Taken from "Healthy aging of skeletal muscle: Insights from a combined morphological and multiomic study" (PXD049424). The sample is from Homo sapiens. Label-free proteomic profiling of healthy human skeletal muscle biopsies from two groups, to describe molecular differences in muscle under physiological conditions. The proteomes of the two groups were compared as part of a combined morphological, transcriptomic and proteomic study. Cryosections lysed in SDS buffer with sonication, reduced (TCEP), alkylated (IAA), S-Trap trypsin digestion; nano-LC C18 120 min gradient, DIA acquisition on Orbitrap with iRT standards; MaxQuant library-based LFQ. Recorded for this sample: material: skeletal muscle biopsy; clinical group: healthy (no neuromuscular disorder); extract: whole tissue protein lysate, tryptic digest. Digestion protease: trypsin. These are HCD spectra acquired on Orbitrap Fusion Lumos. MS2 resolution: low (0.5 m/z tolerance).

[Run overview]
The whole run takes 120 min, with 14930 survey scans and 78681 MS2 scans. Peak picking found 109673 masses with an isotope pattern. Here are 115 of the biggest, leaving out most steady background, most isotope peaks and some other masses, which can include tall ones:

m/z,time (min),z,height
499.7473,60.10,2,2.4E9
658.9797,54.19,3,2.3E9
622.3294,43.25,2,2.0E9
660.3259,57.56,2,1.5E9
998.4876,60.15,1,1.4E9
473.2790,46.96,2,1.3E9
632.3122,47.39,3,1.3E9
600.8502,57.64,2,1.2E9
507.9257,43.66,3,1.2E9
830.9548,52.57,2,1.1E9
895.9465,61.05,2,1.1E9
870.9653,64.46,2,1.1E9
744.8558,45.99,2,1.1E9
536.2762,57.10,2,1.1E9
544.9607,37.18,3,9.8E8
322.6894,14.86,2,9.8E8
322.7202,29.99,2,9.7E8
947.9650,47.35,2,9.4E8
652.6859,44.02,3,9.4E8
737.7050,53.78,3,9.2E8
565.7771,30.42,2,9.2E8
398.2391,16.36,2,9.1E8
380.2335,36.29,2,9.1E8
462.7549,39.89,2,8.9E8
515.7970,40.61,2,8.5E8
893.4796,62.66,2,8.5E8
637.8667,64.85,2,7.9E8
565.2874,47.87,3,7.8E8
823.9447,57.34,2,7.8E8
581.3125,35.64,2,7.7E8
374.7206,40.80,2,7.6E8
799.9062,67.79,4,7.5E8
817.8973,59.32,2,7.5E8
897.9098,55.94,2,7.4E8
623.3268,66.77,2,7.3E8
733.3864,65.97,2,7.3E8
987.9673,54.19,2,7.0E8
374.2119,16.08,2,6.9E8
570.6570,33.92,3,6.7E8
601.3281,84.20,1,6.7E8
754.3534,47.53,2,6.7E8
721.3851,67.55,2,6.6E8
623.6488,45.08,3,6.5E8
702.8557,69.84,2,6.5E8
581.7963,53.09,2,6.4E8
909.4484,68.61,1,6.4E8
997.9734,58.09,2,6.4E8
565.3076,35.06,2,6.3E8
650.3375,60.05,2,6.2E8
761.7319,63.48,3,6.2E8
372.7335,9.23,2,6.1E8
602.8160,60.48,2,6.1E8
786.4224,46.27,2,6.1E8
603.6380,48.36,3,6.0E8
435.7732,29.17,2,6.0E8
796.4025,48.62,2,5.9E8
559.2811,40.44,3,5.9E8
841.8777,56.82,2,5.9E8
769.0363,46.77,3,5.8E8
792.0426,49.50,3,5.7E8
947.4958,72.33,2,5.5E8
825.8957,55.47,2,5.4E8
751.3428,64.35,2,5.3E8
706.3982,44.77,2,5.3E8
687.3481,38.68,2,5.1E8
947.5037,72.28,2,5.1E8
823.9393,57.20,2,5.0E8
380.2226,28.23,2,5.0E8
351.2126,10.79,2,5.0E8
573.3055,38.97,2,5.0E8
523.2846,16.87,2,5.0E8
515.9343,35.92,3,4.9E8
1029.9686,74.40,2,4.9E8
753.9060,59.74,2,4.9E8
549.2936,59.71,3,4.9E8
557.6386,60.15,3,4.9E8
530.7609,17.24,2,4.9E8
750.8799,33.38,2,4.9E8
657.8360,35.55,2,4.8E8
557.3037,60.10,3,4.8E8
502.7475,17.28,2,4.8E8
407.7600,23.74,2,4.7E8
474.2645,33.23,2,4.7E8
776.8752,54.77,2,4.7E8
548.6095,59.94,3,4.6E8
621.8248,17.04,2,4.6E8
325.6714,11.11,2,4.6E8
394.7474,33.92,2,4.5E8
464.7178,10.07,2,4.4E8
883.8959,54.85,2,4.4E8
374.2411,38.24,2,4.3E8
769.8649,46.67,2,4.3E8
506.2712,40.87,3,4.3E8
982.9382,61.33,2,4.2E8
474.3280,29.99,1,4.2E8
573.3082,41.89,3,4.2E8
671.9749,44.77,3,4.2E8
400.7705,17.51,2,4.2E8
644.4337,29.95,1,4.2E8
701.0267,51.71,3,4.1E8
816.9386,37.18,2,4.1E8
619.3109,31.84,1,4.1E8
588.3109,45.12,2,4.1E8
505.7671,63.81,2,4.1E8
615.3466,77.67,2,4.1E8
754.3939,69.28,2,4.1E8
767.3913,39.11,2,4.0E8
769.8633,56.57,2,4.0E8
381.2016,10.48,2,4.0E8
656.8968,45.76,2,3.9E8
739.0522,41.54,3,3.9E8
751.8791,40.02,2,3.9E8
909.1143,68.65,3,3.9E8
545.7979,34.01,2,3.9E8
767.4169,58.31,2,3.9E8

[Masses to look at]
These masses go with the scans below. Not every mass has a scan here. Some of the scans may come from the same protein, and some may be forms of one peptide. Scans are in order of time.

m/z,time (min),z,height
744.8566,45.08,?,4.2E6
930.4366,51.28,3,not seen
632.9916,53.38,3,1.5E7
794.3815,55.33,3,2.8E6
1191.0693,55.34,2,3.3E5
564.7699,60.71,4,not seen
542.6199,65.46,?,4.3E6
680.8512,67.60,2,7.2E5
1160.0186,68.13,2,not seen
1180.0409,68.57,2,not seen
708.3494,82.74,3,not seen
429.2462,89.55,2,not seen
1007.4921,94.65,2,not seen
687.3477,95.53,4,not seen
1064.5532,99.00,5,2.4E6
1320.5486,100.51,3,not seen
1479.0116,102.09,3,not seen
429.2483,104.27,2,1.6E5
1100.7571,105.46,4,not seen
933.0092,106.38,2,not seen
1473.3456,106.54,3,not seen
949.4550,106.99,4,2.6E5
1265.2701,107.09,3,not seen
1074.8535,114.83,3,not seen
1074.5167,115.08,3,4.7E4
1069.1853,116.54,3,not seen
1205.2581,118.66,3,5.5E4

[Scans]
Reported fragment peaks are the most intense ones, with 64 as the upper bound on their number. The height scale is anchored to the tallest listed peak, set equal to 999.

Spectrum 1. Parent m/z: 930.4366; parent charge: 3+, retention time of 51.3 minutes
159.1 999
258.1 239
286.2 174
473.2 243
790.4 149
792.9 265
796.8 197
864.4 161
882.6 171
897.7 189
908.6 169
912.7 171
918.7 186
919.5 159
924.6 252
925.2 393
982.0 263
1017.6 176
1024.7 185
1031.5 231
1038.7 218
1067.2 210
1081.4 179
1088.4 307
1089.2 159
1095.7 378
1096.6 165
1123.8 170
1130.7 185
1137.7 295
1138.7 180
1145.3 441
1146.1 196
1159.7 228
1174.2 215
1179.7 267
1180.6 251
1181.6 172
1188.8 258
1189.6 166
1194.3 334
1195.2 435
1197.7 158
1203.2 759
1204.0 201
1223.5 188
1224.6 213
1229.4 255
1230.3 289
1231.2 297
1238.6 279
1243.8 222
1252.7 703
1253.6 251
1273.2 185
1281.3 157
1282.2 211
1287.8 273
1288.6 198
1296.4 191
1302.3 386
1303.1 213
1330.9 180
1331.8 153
Annotated peaks: no assignments
Sequences that fit: no reliable match

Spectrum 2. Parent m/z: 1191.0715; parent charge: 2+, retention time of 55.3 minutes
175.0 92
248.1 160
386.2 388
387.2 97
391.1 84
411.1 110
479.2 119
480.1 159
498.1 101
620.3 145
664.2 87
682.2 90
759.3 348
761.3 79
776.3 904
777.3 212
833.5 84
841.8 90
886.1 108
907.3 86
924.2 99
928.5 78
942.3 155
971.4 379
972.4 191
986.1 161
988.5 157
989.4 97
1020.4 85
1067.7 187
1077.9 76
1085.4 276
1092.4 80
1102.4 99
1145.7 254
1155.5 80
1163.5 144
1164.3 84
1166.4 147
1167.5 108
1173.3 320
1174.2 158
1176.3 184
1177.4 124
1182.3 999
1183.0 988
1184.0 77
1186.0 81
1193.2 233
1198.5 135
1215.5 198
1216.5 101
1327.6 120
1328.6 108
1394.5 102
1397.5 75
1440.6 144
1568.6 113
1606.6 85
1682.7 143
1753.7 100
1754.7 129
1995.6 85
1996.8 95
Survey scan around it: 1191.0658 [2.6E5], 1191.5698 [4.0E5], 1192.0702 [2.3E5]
Annotated peaks: 175.0 y1 +R | 386.2 y3 +PN | 776.3 y6 +FSR | 988.5 y8 +PD | 1102.4 y9 +N | 1215.5 y10 +L | 886.1 y15++ | 986.1 y17++ +SL | 1067.7 y18++ +Y | 248.1 b2 +SC[Carbamidomethyl] | 411.1 b3 +Y | 498.1 b4 +S | 682.2 b6 +LA | 924.2 b8 +NQ | 1166.4 b10 +LE | 1995.6 b17 | 759.3 y6-NH3 | 971.4 y8-NH3 | 1085.4 y9-NH3 | 1198.5 y10-NH3 | 1327.6 y11-NH3 | 1440.6 y12-NH3 | 480.1 b4-H2O | 664.2 b6-H2O | 907.3 b8-NH3 | 1020.4 b9-NH3 | 1182.3 parent-H2O++ | 1183.0 parent-NH3++ | 387.2 y3 M+1 | 777.3 y6 M+1 | 972.4 y8-NH3 M+1 | 989.4 y8 M+1 | 1167.5 b10 M+1 | 1216.5 y10 M+1 | 1328.6 y11-NH3 M+1 | 1996.8 b17 M+1
Sequences that fit: {"SC[Carbamidomethyl]YSLANQLELNPDFSRPNR": 0.99}
From: Glycogen debranching enzyme (AGL, P35573)

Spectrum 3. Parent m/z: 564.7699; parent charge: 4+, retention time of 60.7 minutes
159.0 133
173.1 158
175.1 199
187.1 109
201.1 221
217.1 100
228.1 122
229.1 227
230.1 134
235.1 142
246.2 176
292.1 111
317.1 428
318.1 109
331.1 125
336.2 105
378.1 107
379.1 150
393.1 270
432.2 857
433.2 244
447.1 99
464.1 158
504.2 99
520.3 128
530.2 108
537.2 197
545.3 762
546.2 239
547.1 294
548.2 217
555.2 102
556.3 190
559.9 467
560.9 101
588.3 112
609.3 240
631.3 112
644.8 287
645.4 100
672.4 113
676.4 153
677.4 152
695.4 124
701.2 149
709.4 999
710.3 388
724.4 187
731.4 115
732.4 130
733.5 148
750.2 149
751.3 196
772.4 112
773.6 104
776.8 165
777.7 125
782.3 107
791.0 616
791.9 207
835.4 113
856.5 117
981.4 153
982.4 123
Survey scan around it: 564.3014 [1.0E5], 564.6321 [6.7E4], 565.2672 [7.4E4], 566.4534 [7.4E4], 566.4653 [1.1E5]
Annotated peaks: 175.1 y1 +R | 246.2 y2 +A | 317.1 y3 +A | 432.2 y4 +D | 545.3 y5 +L | 676.4 y6 +M | 520.3 y9++ +AEY | 229.1 b2 +LD | 292.1 b5++ +NCH | 981.4 b9 | 559.9 b10++ +H | 644.8 b12++ +VA | 709.4 b13++ +E | 791.0 b14++ +Y | 856.5 b15++ +M | 228.1 y2-H2O | 201.1 a2 | 555.2 a5 | 609.3 b11++ or b16+++ | 433.2 y4 M+1 | 546.2 y5 M+1
Sequences that fit: {"LDNCHSTPLHVAEYMLDAAR": 0.99}
From: Glycogen debranching enzyme (AGL, P35573)

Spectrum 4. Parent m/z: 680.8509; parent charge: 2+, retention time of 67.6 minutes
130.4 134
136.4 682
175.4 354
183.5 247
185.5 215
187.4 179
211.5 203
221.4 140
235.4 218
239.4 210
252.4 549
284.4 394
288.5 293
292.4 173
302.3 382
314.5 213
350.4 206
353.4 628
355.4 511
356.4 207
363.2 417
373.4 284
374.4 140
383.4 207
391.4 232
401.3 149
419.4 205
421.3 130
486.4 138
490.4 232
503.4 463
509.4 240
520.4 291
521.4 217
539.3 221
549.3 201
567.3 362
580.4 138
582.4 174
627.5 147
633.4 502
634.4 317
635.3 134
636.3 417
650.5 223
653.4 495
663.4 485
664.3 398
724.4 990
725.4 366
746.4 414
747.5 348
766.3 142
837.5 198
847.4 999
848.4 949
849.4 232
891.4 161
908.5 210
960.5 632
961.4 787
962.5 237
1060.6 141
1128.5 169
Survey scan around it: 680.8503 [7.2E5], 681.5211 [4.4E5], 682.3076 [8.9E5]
Annotated peaks: 175.4 y1 +R | 391.4 y3 +SE | 520.4 y4 +E | 633.4 y5 +L | 746.4 y6 +L | 847.4 y7 +T | 960.5 y8 +L | 302.3 b3 +EGD | 401.3 b4 +V | 383.4 b4-H2O | 486.4 a5 | 373.4 a4 or y3-H2O
Sequences that fit: {"EGDVLTLLESER": 0.99}
From: Small ribosomal subunit protein eS28 (RPS28, P62857)

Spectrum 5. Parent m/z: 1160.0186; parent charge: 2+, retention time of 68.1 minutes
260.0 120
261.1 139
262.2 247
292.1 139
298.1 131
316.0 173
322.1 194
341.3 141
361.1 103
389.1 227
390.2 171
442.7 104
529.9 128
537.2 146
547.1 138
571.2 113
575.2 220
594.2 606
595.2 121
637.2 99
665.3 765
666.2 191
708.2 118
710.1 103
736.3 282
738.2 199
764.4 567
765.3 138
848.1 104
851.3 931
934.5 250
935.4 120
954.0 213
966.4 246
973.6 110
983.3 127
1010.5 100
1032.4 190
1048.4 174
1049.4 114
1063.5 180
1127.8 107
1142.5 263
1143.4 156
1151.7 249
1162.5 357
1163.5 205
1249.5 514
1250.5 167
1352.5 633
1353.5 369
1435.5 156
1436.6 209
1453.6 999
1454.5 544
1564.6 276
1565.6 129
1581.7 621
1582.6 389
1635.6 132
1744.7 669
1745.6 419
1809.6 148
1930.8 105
Annotated peaks: 262.2 y2 +SR | 537.2 y4 +FQ | 594.2 y5 +G | 665.3 y6 +A | 764.4 y7 +V | 934.5 y9 +GL | 1048.4 y10 +N | 1162.5 y11 +N | 1249.5 y12 +S | 1352.5 y13 +C | 1453.6 y14 +T | 1581.7 y15 +Q | 1744.7 y16 +Y | 1930.8 y17 +W | 966.4 y17++ | 260.0 b3 +AGM | 389.1 b4 +E | 575.2 b5 +W | 738.2 b6 +Y | 1436.6 y14-NH3 | 1564.6 y15-NH3 | 361.1 a4 | 547.1 a5 | 595.2 y5 M+1 | 666.2 y6 M+1 | 765.3 y7 M+1 | 935.4 y9 M+1 | 1049.4 y10 M+1 | 1163.5 y11 M+1 | 1250.5 y12 M+1 | 1353.5 y13 M+1 | 1454.5 y14 M+1 | 1565.6 y15-NH3 M+1 | 1582.6 y15 M+1 | 1745.6 y16 M+1
Sequences that fit: {"AGMEWYQTCSNNGLVAGFQSR": 0.99}
From: Dermatopontin (DPT, Q07507)

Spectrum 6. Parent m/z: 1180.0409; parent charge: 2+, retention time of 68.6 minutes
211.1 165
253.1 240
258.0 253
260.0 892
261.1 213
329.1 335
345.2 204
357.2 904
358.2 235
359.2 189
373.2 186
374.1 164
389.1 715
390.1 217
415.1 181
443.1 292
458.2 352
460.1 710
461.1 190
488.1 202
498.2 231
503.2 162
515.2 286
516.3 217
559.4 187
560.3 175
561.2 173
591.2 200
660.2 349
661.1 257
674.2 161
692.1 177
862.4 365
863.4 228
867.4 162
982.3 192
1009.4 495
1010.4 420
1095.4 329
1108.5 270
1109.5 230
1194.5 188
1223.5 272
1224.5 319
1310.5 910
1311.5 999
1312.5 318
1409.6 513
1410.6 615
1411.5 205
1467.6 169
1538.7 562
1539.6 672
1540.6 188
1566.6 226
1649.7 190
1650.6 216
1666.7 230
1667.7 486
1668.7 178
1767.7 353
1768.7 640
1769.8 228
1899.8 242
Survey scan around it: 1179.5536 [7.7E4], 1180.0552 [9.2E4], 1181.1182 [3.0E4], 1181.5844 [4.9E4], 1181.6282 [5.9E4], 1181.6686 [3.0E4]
Annotated peaks: 357.2 y3 +PIK | 458.2 y4 +T | 559.4 y5 +T | 660.2 y6 +T | 862.4 y8 +SD | 1009.4 y9 +F | 1108.5 y10 +V | 1223.5 y11 +D | 1310.5 y12 +S | 1409.6 y13 +V | 1538.7 y14 +E | 1667.7 y15 +Q[Deamidated] | 1768.7 y16 +T | 1899.8 y17 +M | 389.1 b3 +MQE | 460.1 b4 +A | 591.2 b5 +M | 692.1 b6 +T | 1649.7 y15-H2O | 443.1 b4-NH3 | 674.2 b6-H2O | 1566.6 b14-H2O | 260.0 b2 or y2 | 358.2 y3 M+1 | 390.1 b3 M+1 | 461.1 b4 M+1 | 863.4 y8 M+1 | 1109.5 y10 M+1 | 1539.6 y14 M+1 | 1668.7 y15 M+1 | 1769.8 y16 M+1
Sequences that fit: {"MQEAMTQ[Deamidated]EVSDVFSDTTTPIK": 0.45, "MQEAMTQEVSDVFSDTTTPIK isolated at M+1": 0.40}
Deamidation and a 13C precursor both add about 1 Da.
From: Vinculin (VCL, P18206), if the peptide is right

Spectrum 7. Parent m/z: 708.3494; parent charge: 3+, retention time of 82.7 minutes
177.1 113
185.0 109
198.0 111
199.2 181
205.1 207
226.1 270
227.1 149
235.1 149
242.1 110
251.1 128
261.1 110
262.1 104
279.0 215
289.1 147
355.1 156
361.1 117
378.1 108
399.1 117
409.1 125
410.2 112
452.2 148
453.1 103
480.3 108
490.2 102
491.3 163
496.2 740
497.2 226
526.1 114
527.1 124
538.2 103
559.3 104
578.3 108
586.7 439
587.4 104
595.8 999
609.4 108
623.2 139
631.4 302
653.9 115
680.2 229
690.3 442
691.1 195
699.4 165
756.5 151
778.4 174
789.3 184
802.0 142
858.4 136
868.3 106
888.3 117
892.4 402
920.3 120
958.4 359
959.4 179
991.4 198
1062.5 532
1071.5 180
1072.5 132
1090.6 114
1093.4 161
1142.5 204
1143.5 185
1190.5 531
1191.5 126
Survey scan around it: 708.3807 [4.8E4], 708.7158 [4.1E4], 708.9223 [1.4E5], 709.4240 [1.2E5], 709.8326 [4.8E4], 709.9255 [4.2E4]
Annotated peaks: 399.1 y3 +HDK | 496.2 y4 +P | 609.4 y5 +I | 756.5 y6 +F | 958.4 y8 +TT | 1071.5 y9 +L | 1142.5 y10 +A | 205.1 b2 +FG | 409.1 b4 +CT | 623.2 b6 +VD | 868.3 b8 +MN | 491.3 b9++ +I | 490.2 b5-H2O | 177.1 a2 | 497.2 y4 M+1 | 959.4 y8 M+1 | 1072.5 y9 M+1 | 1143.5 y10 M+1
Sequences that fit: {"FGCTVDMNIALTTFIPHDK": 0.99}
From: Glycogen debranching enzyme (AGL, P35573)

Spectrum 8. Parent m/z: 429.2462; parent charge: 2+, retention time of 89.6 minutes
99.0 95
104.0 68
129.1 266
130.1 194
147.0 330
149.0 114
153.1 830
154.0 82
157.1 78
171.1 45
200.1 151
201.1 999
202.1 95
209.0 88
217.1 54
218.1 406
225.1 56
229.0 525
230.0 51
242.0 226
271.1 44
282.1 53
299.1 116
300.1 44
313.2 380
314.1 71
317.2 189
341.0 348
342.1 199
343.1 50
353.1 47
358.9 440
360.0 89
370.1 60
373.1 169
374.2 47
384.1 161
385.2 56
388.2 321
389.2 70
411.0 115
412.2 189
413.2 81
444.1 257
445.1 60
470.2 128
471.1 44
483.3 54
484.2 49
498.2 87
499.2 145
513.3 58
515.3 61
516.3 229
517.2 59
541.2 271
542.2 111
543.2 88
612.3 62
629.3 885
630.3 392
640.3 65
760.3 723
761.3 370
Annotated peaks: 147.0 y1 +K | 218.1 y2 +A | 317.2 y3 +V | 388.2 y4 +A | 516.3 y5 +Q | 629.3 y6 +L | 760.3 y7 +M | 229.0 b2 +PM | 342.1 b3 +L | 470.2 b4 +Q | 541.2 b5 +A | 640.3 b6 +V | 129.1 y1-H2O | 200.1 y2-H2O | 299.1 y3-H2O | 498.2 y5-H2O | 201.1 a2 | 513.3 a5 | 104.0 imm(M) | 389.2 y4 M+1 | 471.1 b4 M+1 | 517.2 y5 M+1 | 542.2 b5 M+1 | 630.3 y6 M+1 | 761.3 y7 M+1
Sequences that fit: {"PMLQAVAK": 0.90}
From: Myosin light chain 6B (MYL6B, P14649)

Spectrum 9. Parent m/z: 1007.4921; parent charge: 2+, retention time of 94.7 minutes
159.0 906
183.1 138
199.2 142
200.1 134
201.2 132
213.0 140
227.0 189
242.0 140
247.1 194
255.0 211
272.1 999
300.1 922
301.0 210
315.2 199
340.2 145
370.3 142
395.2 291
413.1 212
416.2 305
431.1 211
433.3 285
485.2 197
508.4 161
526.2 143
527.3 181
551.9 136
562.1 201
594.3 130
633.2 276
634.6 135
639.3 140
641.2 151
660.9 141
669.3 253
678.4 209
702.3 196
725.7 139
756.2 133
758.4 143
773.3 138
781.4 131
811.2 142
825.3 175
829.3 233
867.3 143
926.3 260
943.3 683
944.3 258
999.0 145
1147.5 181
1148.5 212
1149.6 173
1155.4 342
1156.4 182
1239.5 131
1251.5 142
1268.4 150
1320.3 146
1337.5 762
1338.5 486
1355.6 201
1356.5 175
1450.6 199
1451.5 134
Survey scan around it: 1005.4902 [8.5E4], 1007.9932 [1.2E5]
Annotated peaks: 247.1 y2 +ID | 433.3 y3 +W | 242.0 b3 +AVA | 370.3 b4 +Q | 485.2 b5 +D | 829.3 b8 +NTE | 943.3 b9 +N | 1155.4 b11 +PD | 1268.4 b12 +L | 1355.6 b13 +S | 416.2 y3-NH3 | 926.3 b9-NH3 | 1251.5 b12-NH3 | 1337.5 b13-H2O | 1450.6 b14-H2O | 159.0 imm(W) | 944.3 b9 M+1 | 1156.4 b11 M+1 | 1338.5 b13-H2O M+1 | 1356.5 b13 M+1 | 1451.5 b14-H2O M+1
Sequences that fit: {"AVAQDNTENPDLSIIWID": 0.99}
From: Calsequestrin-1 (CASQ1, P31415)

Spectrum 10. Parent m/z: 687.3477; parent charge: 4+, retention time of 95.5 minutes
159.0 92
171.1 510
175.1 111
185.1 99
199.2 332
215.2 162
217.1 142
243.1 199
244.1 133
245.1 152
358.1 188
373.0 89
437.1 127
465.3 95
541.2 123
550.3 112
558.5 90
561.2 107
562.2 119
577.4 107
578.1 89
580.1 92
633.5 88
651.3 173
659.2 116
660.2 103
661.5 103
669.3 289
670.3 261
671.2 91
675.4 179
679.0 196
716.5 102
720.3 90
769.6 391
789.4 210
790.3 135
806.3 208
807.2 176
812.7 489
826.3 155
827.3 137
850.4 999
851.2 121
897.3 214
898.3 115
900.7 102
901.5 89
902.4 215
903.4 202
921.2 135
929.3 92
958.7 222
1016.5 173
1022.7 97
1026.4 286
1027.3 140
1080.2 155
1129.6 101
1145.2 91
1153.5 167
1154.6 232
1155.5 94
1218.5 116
Annotated peaks: 175.1 y1 +R | 437.1 y3 +FD | 550.3 y4 +L | 826.3 y6 +FE | 897.3 y7 +A | 1026.4 y8 +E | 1154.6 y9 +K | 651.3 y10++ +F | 558.5 y13+++ +LEE | 1080.2 y17++ | 1153.5 y18++ +F | 769.6 y18+++ | 1218.5 y19++ +E | 812.7 y19+++ | 850.4 y20+++ +I | 199.2 b2 +VV | 659.2 b11++ | 171.1 a2 | 898.3 y7 M+1 | 1027.3 y8 M+1
Sequences that fit: {"VVIEFNKDQ[Deamidated]LEEFKEAFELFDR": 0.40, "VVIEFN[Deamidated]KDQLEEFKEAFELFDR": 0.40}
Positional isomers that this scan does not fully resolve.
From: Myosin light chain 6B (MYL6B, P14649), if the peptide is right

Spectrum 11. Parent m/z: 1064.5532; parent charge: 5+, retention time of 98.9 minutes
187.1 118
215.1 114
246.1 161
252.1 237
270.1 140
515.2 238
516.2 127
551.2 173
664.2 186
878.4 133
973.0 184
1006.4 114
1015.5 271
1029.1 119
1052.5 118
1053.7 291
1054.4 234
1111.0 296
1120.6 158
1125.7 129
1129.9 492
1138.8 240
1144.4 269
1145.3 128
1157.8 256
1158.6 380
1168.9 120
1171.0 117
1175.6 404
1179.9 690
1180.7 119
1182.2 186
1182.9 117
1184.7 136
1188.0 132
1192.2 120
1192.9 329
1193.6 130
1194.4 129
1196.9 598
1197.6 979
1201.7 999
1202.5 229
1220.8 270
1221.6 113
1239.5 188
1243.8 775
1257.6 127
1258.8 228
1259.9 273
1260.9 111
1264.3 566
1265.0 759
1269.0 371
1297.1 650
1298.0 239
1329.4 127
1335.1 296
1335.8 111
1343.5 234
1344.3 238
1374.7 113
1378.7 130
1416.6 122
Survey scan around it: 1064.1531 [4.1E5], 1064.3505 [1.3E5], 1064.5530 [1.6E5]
Annotated peaks: no assignments
Sequences that fit: not identified

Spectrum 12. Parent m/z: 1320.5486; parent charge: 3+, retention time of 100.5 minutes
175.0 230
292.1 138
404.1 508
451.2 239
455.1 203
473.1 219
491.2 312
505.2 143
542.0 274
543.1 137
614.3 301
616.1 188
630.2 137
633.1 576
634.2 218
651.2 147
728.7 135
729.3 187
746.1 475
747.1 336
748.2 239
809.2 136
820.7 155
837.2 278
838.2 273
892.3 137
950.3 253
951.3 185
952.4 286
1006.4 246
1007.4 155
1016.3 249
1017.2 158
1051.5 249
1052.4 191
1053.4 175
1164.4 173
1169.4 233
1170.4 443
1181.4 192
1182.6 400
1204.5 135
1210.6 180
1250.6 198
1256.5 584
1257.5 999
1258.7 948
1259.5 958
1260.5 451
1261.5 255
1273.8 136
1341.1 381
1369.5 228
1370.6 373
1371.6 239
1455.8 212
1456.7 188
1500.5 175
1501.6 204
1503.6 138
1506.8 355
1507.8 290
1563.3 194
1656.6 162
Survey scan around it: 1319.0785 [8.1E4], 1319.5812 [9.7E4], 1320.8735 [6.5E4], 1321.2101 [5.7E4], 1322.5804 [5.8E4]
Annotated peaks: 175.0 y1 +R | 451.2 y3 +YI | 614.3 y4 +Y | 729.3 y5 +D | 892.3 y6 +Y | 1006.4 y7 +N | 1169.4 y8 +Y | 1256.5 y9 +S | 1369.5 y10 +I | 1181.4 y18++ | 404.1 b3 +C[Pyro-carbamidomethyl]PY | 491.2 b4 +S | 651.2 b5 +C[Carbamidomethyl] | 837.2 b6 +W | 950.3 b7 +L | 1051.5 b8 +T | 473.1 b4-H2O | 633.1 b5-H2O | 634.2 b5-H2O M+1 | 951.3 b7 M+1 | 1007.4 y7 M+1 | 1052.4 b8 M+1
Sequences that fit: {"C[Pyro-carbamidomethyl]PYSC[Carbamidomethyl]WLTTEYPGHYGEEMDMISYNYDYYIR": 0.40}
From: Dermatopontin (DPT, Q07507), if the peptide is right

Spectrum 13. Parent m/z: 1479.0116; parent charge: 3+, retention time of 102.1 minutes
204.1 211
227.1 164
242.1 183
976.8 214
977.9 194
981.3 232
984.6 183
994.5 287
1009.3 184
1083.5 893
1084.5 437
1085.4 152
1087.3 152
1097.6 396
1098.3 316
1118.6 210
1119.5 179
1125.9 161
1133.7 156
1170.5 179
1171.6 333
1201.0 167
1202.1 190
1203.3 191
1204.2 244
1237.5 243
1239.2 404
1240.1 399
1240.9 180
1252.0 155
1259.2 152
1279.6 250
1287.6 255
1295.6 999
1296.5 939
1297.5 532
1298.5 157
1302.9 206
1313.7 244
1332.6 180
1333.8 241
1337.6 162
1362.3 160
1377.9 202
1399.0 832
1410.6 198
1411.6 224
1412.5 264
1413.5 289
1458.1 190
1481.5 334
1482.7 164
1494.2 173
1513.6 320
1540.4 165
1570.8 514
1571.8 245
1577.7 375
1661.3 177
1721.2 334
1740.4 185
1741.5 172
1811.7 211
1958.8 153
Annotated peaks: 1083.5 y9 | 1295.6 y11 +PD | 1481.5 y13 +AD | 1332.6 y24++ | 1577.7 y28++ | 1721.2 y30++ +TW | 242.1 b2 +LK | 994.5 b8 | 1097.6 b18++ | 1203.3 b20++ +IV | 1239.2 b21++ +A | 1412.5 b24++ +FAE | 1661.3 y29-H2O++ | 1410.6 y12 or b11 | 1084.5 y9 M+1 | 1296.5 y11 M+1
Sequences that fit: {"LKPESM[Oxidation]YETWEDDMDGIHIVAFAEEADPDGFEFLETLK isolated at M+1": 0.75, "LKP[Oxidation]ESMYETWEDDMDGIHIVAFAEEADPDGFEFLETLK isolated at M+1": 0.15}
Positional isomers that this scan does not fully resolve.
From: Calsequestrin-1 (CASQ1, P31415)

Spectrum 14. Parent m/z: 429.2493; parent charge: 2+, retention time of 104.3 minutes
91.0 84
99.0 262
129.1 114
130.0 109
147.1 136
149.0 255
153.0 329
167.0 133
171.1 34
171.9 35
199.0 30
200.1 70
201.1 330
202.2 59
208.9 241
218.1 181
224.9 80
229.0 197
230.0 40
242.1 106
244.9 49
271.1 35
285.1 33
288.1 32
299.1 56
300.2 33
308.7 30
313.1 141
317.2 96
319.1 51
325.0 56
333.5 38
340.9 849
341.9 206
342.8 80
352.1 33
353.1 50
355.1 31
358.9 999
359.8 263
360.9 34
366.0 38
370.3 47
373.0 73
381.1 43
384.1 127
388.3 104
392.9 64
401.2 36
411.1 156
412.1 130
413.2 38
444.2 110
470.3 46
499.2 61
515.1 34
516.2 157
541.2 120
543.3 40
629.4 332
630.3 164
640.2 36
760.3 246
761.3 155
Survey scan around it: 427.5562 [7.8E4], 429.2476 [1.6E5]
The same precursor as scan 8, but 15 min later. Shared peaks include scan 8's b6, y1, y2, y3, y4, y5, y6 and y7.
Annotated peaks: 147.1 y1 +K | 218.1 y2 +A | 317.2 y3 +V | 388.3 y4 +A | 516.2 y5 +Q | 629.4 y6 +L | 760.3 y7 +M | 229.0 b2 +PM | 470.3 b4 +LQ | 541.2 b5 +A | 640.2 b6 +V | 200.1 y2-H2O | 299.1 y3-H2O | 499.2 y5-NH3 | 201.1 a2 | 630.3 y6 M+1 | 761.3 y7 M+1
Sequences that fit: {"PMLQAVAK": 0.99}
From: Myosin light chain 6B (MYL6B, P14649)

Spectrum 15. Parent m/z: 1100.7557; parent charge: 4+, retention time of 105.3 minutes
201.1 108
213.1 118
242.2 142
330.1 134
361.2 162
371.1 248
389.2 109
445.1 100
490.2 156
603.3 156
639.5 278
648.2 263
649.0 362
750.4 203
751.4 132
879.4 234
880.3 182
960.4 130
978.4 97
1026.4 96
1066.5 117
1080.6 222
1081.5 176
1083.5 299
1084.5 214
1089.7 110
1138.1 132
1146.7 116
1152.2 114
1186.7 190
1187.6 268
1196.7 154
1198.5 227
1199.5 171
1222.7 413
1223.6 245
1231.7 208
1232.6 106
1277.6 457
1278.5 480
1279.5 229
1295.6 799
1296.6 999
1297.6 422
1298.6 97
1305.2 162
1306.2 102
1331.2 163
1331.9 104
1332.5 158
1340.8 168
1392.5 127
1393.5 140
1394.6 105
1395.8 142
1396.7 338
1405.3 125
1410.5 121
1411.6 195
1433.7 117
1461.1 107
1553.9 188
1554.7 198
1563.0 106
Annotated peaks: 361.2 y3 +TLK | 490.2 y4 +E | 603.3 y5 +L | 750.4 y6 +F | 879.4 y7 +E | 1026.4 y8 +F | 1083.5 y9 +G | 1198.5 y10 +D | 1295.6 y11 +P | 1410.5 y12 +D | 1332.5 y24++ | 242.2 b2 +LK | 978.4 b8 | 1080.6 b18++ | 1186.7 b20++ +IV | 1331.2 b23++ +AFA | 1395.8 b24++ +E | 1066.5 y9-NH3 | 1277.6 y11-H2O | 1278.5 y11-NH3 | 960.4 b8-H2O | 1084.5 y9 M+1 | 1199.5 y10 M+1 | 1279.5 y11-NH3 M+1
Sequences that fit: {"LKPESMYETWEDD[Dehydrated]MDGIHIVAFAEEADPDGFEFLETLK": 0.10, "LKPESMYETWED[Dehydrated]DMDGIHIVAFAEEADPDGFEFLETLK": 0.10, "LKPESMYETWEDDMD[Dehydrated]GIHIVAFAEEADPDGFEFLETLK": 0.05}
Positional isomers that this scan does not fully resolve.
From: Calsequestrin-1 (CASQ1, P31415), if the peptide is right

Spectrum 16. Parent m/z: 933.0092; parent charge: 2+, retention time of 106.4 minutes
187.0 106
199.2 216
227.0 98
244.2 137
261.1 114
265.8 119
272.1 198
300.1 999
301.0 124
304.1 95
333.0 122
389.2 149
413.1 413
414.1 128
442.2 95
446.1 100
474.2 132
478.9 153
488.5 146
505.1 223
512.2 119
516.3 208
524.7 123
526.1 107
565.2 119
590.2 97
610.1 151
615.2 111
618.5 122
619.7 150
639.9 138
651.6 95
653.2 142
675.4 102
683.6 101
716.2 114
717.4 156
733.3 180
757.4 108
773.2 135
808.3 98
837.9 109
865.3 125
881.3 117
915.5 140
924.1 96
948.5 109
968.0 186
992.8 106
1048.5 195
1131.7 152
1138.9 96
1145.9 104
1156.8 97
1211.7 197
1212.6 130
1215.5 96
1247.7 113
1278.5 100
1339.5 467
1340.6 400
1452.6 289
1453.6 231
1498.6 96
Annotated peaks: 333.0 y2 +WK | 505.1 y4 +TA | 733.3 y6 +LD | 474.2 y8++ +TL | 1048.5 y9 +T | 524.7 y9++ | 1211.7 y10 +Y | 1339.5 y12 +GA | 1452.6 y13 +I | 187.0 b2 +DA | 300.1 b3 +I | 413.1 b4 +L | 565.2 b6-H2O | 272.1 a3 | 924.1 parent-H2O++ | 414.1 b4 M+1 | 1212.6 y10 M+1 | 1340.6 y12 M+1 | 1453.6 y13 M+1
Sequences that fit: {"DAILIGAYTTLLDTAWK": 0.98}
From: Glycogen debranching enzyme (AGL, P35573)

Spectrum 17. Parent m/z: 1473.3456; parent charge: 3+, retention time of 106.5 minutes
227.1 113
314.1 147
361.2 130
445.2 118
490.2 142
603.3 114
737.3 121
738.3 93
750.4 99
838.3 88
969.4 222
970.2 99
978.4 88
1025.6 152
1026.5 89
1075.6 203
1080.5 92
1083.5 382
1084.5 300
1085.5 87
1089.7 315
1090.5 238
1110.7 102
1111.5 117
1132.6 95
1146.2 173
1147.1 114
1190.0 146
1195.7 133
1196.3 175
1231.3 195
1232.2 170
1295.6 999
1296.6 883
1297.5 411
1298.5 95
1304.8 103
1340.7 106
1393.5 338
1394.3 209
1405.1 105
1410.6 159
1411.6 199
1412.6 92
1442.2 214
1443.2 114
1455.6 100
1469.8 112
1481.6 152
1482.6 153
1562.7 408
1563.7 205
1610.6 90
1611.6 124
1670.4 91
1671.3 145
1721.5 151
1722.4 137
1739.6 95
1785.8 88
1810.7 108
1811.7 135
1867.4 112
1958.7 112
Annotated peaks: 361.2 y3 +TLK | 490.2 y4 +E | 603.3 y5 +L | 750.4 y6 +F | 1026.5 y8 +FE | 1083.5 y9 +G | 1295.6 y11 +PD | 1410.6 y12 +D | 1481.6 y13 +A | 1810.7 y16 +AEE | 1190.0 y21++ | 1455.6 y26++ | 1670.4 y29++ +WED | 1785.8 y31++ +ET | 978.4 b8 | 1089.7 b18++ | 1146.2 b19++ +I | 1195.7 b20++ +V | 1231.3 b21++ +A | 1304.8 b22++ +F | 1405.1 b24++ +AE | 1610.6 y14 or b28++ | 1084.5 y9 M+1 | 1296.6 y11 M+1 | 1482.6 y13 M+1 | 1811.7 y16 M+1
Sequences that fit: {"LKPESMYETWEDDMDGIHIVAFAEEADPDGFEFLETLK": 0.99}
From: Calsequestrin-1 (CASQ1, P31415)

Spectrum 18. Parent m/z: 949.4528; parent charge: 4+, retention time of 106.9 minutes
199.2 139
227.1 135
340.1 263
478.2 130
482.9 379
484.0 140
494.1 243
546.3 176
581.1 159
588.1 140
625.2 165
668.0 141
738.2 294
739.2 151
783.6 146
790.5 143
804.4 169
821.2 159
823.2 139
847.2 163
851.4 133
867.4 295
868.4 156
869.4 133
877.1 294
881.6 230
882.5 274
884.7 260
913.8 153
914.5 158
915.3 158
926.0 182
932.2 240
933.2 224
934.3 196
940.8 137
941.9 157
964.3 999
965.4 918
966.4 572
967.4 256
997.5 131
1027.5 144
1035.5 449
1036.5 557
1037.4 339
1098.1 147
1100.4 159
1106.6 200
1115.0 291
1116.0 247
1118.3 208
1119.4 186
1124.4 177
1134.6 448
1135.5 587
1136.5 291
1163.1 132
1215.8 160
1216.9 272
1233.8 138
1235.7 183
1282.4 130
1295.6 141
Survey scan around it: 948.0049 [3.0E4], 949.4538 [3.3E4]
Annotated peaks: 478.2 y4 | 625.2 y5 +F | 738.2 y6 +L | 867.4 y7 +E | 964.3 y8 +P | 482.9 y8++ | 1035.5 y9 +A | 1134.6 y10 +V | 494.1 b5 | 581.1 b6 +S | 739.2 y6 M+1 | 868.4 y7 M+1
Sequences that fit: {"DSYGASSPWC[Carbamidomethyl]DYQLRPNFTIAMVVAPELFTTEK isolated at M+1": 0.75, "DSYGASSPWC[Carbamidomethyl]DYQLR[Deamidated]PNFTIAMVVAPELFTTEK": 0.10}
From: Glycogen debranching enzyme (AGL, P35573)

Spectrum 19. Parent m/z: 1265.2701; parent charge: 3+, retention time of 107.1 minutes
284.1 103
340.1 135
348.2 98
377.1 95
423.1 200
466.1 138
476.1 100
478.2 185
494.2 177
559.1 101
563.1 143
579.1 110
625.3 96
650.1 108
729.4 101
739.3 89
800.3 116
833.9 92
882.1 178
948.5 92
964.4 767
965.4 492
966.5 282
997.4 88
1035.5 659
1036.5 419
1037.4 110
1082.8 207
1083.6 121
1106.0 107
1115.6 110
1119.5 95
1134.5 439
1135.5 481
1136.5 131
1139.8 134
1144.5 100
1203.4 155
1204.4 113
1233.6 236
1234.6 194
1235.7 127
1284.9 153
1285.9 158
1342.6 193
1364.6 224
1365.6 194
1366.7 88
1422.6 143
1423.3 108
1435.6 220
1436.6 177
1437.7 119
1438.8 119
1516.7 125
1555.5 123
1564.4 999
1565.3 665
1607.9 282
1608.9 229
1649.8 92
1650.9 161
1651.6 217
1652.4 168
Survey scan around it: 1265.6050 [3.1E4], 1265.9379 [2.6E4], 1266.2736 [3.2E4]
Annotated peaks: 377.1 y3 +TEK | 478.2 y4 +T | 625.3 y5 +F | 964.4 y8 +PEL | 1035.5 y9 +A | 1134.5 y10 +V | 1233.6 y11 +V | 1364.6 y12 +M | 1435.6 y13 +A | 1649.8 y15 +TI | 1082.8 y19++ | 1203.4 y21++ +QL | 1284.9 y22++ +Y | 1342.6 y23++ +D | 1422.6 y24++ +C[Carbamidomethyl] | 948.5 y24+++ | 1650.9 y28++ | 423.1 b4 | 494.2 b5 +A | 563.1 b6-H2O | 650.1 b7-H2O | 466.1 a5 | 476.1 b5-H2O or b9++ | 965.4 y8 M+1 | 1036.5 y9 M+1 | 1234.6 y11 M+1 | 1365.6 y12 M+1 | 1436.6 y13 M+1
Sequences that fit: {"DSYGASSPWC[Carbamidomethyl]DYQLRPNFTIAMVVAPELFTTEK": 0.99}
From: Glycogen debranching enzyme (AGL, P35573)

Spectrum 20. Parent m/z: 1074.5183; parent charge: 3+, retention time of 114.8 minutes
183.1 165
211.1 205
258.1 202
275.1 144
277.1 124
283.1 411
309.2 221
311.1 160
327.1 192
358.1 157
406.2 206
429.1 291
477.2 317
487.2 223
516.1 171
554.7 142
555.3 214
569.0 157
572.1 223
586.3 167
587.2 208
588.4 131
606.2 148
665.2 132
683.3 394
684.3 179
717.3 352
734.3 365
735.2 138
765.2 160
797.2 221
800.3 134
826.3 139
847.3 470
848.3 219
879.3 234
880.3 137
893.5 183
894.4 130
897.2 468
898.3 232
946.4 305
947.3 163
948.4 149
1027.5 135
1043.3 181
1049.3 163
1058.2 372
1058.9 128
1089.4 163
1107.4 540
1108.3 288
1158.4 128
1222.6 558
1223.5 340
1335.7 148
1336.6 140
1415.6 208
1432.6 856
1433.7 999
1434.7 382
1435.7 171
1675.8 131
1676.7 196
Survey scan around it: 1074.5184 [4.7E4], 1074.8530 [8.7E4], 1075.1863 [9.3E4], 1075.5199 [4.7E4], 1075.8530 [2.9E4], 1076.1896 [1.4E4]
Annotated peaks: 275.1 y2 +QK | 406.2 y3 +M | 477.2 y4 +A | 606.2 y5 +E | 734.3 y6 +Q | 847.3 y7 +I | 946.4 y8 +V | 1222.6 y10 +FE | 1335.7 y11 +L | 1432.6 y12 +P | 1675.8 y14 +DQ | 1058.2 y19++ | 311.1 b2 +M[Oxidation]Y | 826.3 b7 | 897.2 b8 +A | 1107.4 b10 +PL | 1433.7 b14 | 717.3 b14++ | 258.1 y2-NH3 | 1415.6 y12-NH3 | 879.3 b8-H2O | 1089.4 b10-H2O | 283.1 a2 | 735.2 y6 M+1 | 848.3 y7 M+1 | 880.3 b8-H2O M+1 | 898.3 b8 M+1 | 947.3 y8 M+1 | 1108.3 b10 M+1 | 1223.5 y10 M+1 | 1336.6 y11 M+1 | 1434.7 b14 M+1
Sequences that fit: {"M[Oxidation]YPTDDSAPLPAGTLDQPLFEVIQEAMQK": 0.99}
From: Glycogen debranching enzyme (AGL, P35573)

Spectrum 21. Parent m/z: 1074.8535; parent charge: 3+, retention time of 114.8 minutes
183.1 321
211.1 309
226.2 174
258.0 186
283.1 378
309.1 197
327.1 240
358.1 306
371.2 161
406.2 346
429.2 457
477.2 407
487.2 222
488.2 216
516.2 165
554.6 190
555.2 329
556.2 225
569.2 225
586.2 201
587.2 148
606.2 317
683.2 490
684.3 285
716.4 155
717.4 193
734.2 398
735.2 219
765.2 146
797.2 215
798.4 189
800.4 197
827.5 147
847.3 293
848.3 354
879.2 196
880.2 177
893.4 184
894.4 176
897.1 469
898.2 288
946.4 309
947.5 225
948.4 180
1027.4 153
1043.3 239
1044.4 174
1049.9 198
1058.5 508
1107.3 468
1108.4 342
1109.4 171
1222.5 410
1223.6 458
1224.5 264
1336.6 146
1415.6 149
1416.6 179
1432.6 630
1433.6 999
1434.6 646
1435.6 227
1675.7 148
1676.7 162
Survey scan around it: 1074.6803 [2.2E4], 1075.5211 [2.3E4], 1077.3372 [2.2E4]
Annotated peaks: 406.2 y3 +MQK | 477.2 y4 +A | 606.2 y5 +E | 734.2 y6 +Q | 847.3 y7 +I | 946.4 y8 +V | 1222.5 y10 +FE | 1432.6 y12 +PL | 1675.7 y14 +DQ | 1058.5 y19++ | 897.1 b8 | 1107.3 b10 +PL | 1433.6 b14 | 717.4 b14++ | 258.0 y2-NH3 | 879.2 b8-H2O | 283.1 a2 | 765.2 b15-H2O++ or b15-NH3++ | 1415.6 b14-H2O or y12-NH3 | 735.2 y6 M+1 | 898.2 b8 M+1 | 947.5 y8 M+1 | 1108.4 b10 M+1 | 1434.6 b14 M+1 | 1676.7 y14 M+1
Sequences that fit: {"M[Oxidation]YPTDDSAPLPAGTLDQPLFEVIQEAMQK isolated at M+1": 0.70, "M[Oxidation]YPTDDSAPLPAGTLDQPLFEVIQ[Deamidated]EAMQK": 0.10}
From: Glycogen debranching enzyme (AGL, P35573), if the peptide is right

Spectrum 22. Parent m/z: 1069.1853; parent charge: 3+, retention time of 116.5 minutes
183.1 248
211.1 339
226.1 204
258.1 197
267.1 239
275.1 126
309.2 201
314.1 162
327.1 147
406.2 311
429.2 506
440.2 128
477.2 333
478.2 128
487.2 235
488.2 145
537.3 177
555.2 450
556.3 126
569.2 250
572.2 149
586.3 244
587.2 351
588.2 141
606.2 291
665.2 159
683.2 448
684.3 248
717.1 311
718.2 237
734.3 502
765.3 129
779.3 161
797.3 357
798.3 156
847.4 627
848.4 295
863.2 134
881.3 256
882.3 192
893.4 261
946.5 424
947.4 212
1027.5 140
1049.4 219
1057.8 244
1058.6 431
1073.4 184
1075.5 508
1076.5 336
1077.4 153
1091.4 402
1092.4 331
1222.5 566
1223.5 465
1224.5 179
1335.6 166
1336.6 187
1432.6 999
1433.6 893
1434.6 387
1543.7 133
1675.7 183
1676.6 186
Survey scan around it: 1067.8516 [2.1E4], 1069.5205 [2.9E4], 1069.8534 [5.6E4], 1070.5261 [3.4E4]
Relative to scan 20, the neutral mass is about 16.00 Da lighter. The peaks in common include scan 20's y5, y6, y7, y8, y10, y11, y12 and y14. Shifted by that mass: that scan's b8 to 881.3, b10 to 1091.4.
Annotated peaks: 275.1 y2 +QK | 406.2 y3 +M | 477.2 y4 +A | 606.2 y5 +E | 734.3 y6 +Q | 847.4 y7 +I | 946.5 y8 +V | 1075.5 y9 +E | 1222.5 y10 +F | 1335.6 y11 +L | 1432.6 y12 +P | 717.1 y12++ | 1675.7 y14 +DQ | 881.3 b8 | 1091.4 b10 +PL | 258.1 y2-NH3 | 1543.7 y13-NH3 | 863.2 b8-H2O | 1073.4 b10-H2O | 267.1 a2 | 1049.4 y19-NH3++ or y19-H2O++ | 478.2 y4 M+1 | 848.4 y7 M+1 | 947.4 y8 M+1 | 1076.5 y9 M+1 | 1092.4 b10 M+1 | 1223.5 y10 M+1 | 1433.6 y12 M+1 | 1676.6 y14 M+1
Sequences that fit: {"MYPTDDSAPLPAGTLDQPLFEVIQEAMQK": 0.99}
From: Glycogen debranching enzyme (AGL, P35573)

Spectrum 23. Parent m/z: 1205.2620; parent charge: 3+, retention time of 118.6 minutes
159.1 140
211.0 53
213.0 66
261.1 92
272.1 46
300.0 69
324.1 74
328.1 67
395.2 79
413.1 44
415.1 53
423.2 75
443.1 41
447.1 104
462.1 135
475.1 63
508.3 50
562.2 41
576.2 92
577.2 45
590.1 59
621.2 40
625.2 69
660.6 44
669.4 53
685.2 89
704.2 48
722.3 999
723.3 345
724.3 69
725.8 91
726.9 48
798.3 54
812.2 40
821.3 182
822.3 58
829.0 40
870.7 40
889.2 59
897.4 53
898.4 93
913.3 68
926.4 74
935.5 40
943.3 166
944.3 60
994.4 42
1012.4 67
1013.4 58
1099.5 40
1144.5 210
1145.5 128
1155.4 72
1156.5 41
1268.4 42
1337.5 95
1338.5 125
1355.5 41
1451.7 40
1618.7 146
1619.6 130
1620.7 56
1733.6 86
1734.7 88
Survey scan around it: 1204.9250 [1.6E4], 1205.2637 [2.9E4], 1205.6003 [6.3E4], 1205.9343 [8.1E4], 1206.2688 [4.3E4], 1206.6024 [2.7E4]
Against scan 9, the neutral mass is about 1599.79 Da heavier. Recurring here: that scan's b9, b11, b12 and b13.
Annotated peaks: 462.1 y3 +WEK | 625.2 y4 +Y | 722.3 y5 +P | 821.3 y6 +V | 1144.5 y9 +PLL | 1618.7 y13 | 1733.6 y14 +D | 943.3 b9 | 1155.4 b11 +PD | 1268.4 b12 +L | 1355.5 b13 +S | 704.2 y5-H2O | 812.2 b8-NH3 | 1337.5 b13-H2O | 1338.5 b13-NH3 | 1451.7 b14-NH3 | 159.1 imm(W) | 723.3 y5 M+1 | 822.3 y6 M+1 | 944.3 b9 M+1 | 1145.5 y9 M+1 | 1156.5 b11 M+1 | 1619.6 y13 M+1 | 1734.7 y14 M+1
Sequences that fit: {"AVAQDNTENPDLSIIWIDPDDFPLLVPYWEK": 0.90}
From: Calsequestrin-1 (CASQ1, P31415)

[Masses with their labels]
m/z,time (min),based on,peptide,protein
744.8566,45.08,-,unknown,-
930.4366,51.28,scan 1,unknown,-
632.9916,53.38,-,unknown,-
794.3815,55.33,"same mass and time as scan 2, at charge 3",SC[Carbamidomethyl]YSLANQLELNPDFSRPNR,AGL
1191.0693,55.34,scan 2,SC[Carbamidomethyl]YSLANQLELNPDFSRPNR,AGL
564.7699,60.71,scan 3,LDNCHSTPLHVAEYMLDAAR,AGL
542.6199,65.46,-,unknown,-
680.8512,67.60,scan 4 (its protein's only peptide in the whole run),EGDVLTLLESER,RPS28 (rests on one peptide)
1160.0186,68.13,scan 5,AGMEWYQTCSNNGLVAGFQSR,DPT
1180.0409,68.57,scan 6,MQEAMTQ[Deamidated]EVSDVFSDTTTPIK (only a guess),"VCL, if the peptide is right"
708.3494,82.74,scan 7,FGCTVDMNIALTTFIPHDK,AGL
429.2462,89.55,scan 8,PMLQAVAK,MYL6B
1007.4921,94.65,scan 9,AVAQDNTENPDLSIIWID,CASQ1
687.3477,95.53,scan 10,VVIEFNKDQ[Deamidated]LEEFKEAFELFDR (only a guess),"MYL6B, if the peptide is right"
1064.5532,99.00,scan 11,unknown,-
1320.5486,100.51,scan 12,C[Pyro-carbamidomethyl]PYSC[Carbamidomethyl]WLTTEYPGHYGEEMDMISYNYDYYIR (only a guess),"DPT, if the peptide is right"
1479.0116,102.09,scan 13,LKPESM[Oxidation]YETWEDDMDGIHIVAFAEEADPDGFEFLETLK isolated at M+1 (site uncertain),CASQ1
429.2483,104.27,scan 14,PMLQAVAK,MYL6B
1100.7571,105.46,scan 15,LKPESMYETWEDD[Dehydrated]MDGIHIVAFAEEADPDGFEFLETLK (only a guess),"CASQ1, if the peptide is right"
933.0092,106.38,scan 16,DAILIGAYTTLLDTAWK,AGL
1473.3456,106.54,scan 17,LKPESMYETWEDDMDGIHIVAFAEEADPDGFEFLETLK,CASQ1
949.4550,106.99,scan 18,DSYGASSPWC[Carbamidomethyl]DYQLRPNFTIAMVVAPELFTTEK isolated at M+1 (modification uncertain),AGL
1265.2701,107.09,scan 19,DSYGASSPWC[Carbamidomethyl]DYQLRPNFTIAMVVAPELFTTEK,AGL
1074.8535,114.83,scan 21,M[Oxidation]YPTDDSAPLPAGTLDQPLFEVIQEAMQK isolated at M+1 (uncertain),"AGL, if the peptide is right"
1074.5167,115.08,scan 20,M[Oxidation]YPTDDSAPLPAGTLDQPLFEVIQEAMQK,AGL
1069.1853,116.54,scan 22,MYPTDDSAPLPAGTLDQPLFEVIQEAMQK,AGL
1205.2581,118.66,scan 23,AVAQDNTENPDLSIIWIDPDDFPLLVPYWEK,CASQ1

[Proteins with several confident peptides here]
- Scans 2, 3, 7, 16, 18, 19, 20 and 22: 6 peptides of Glycogen debranching enzyme (AGL, P35573). These scans cover residues 171-190, 344-362, 525-544, 1008-1024, 1182-1210 and 1364-1396 of its 1532 residues. Scan 21 may belong here too.
- Scans 9, 13, 17 and 23: 3 peptides of Calsequestrin-1 (CASQ1, P31415). These scans cover residues 267-335 of its 396 residues. Scan 15 may belong here too.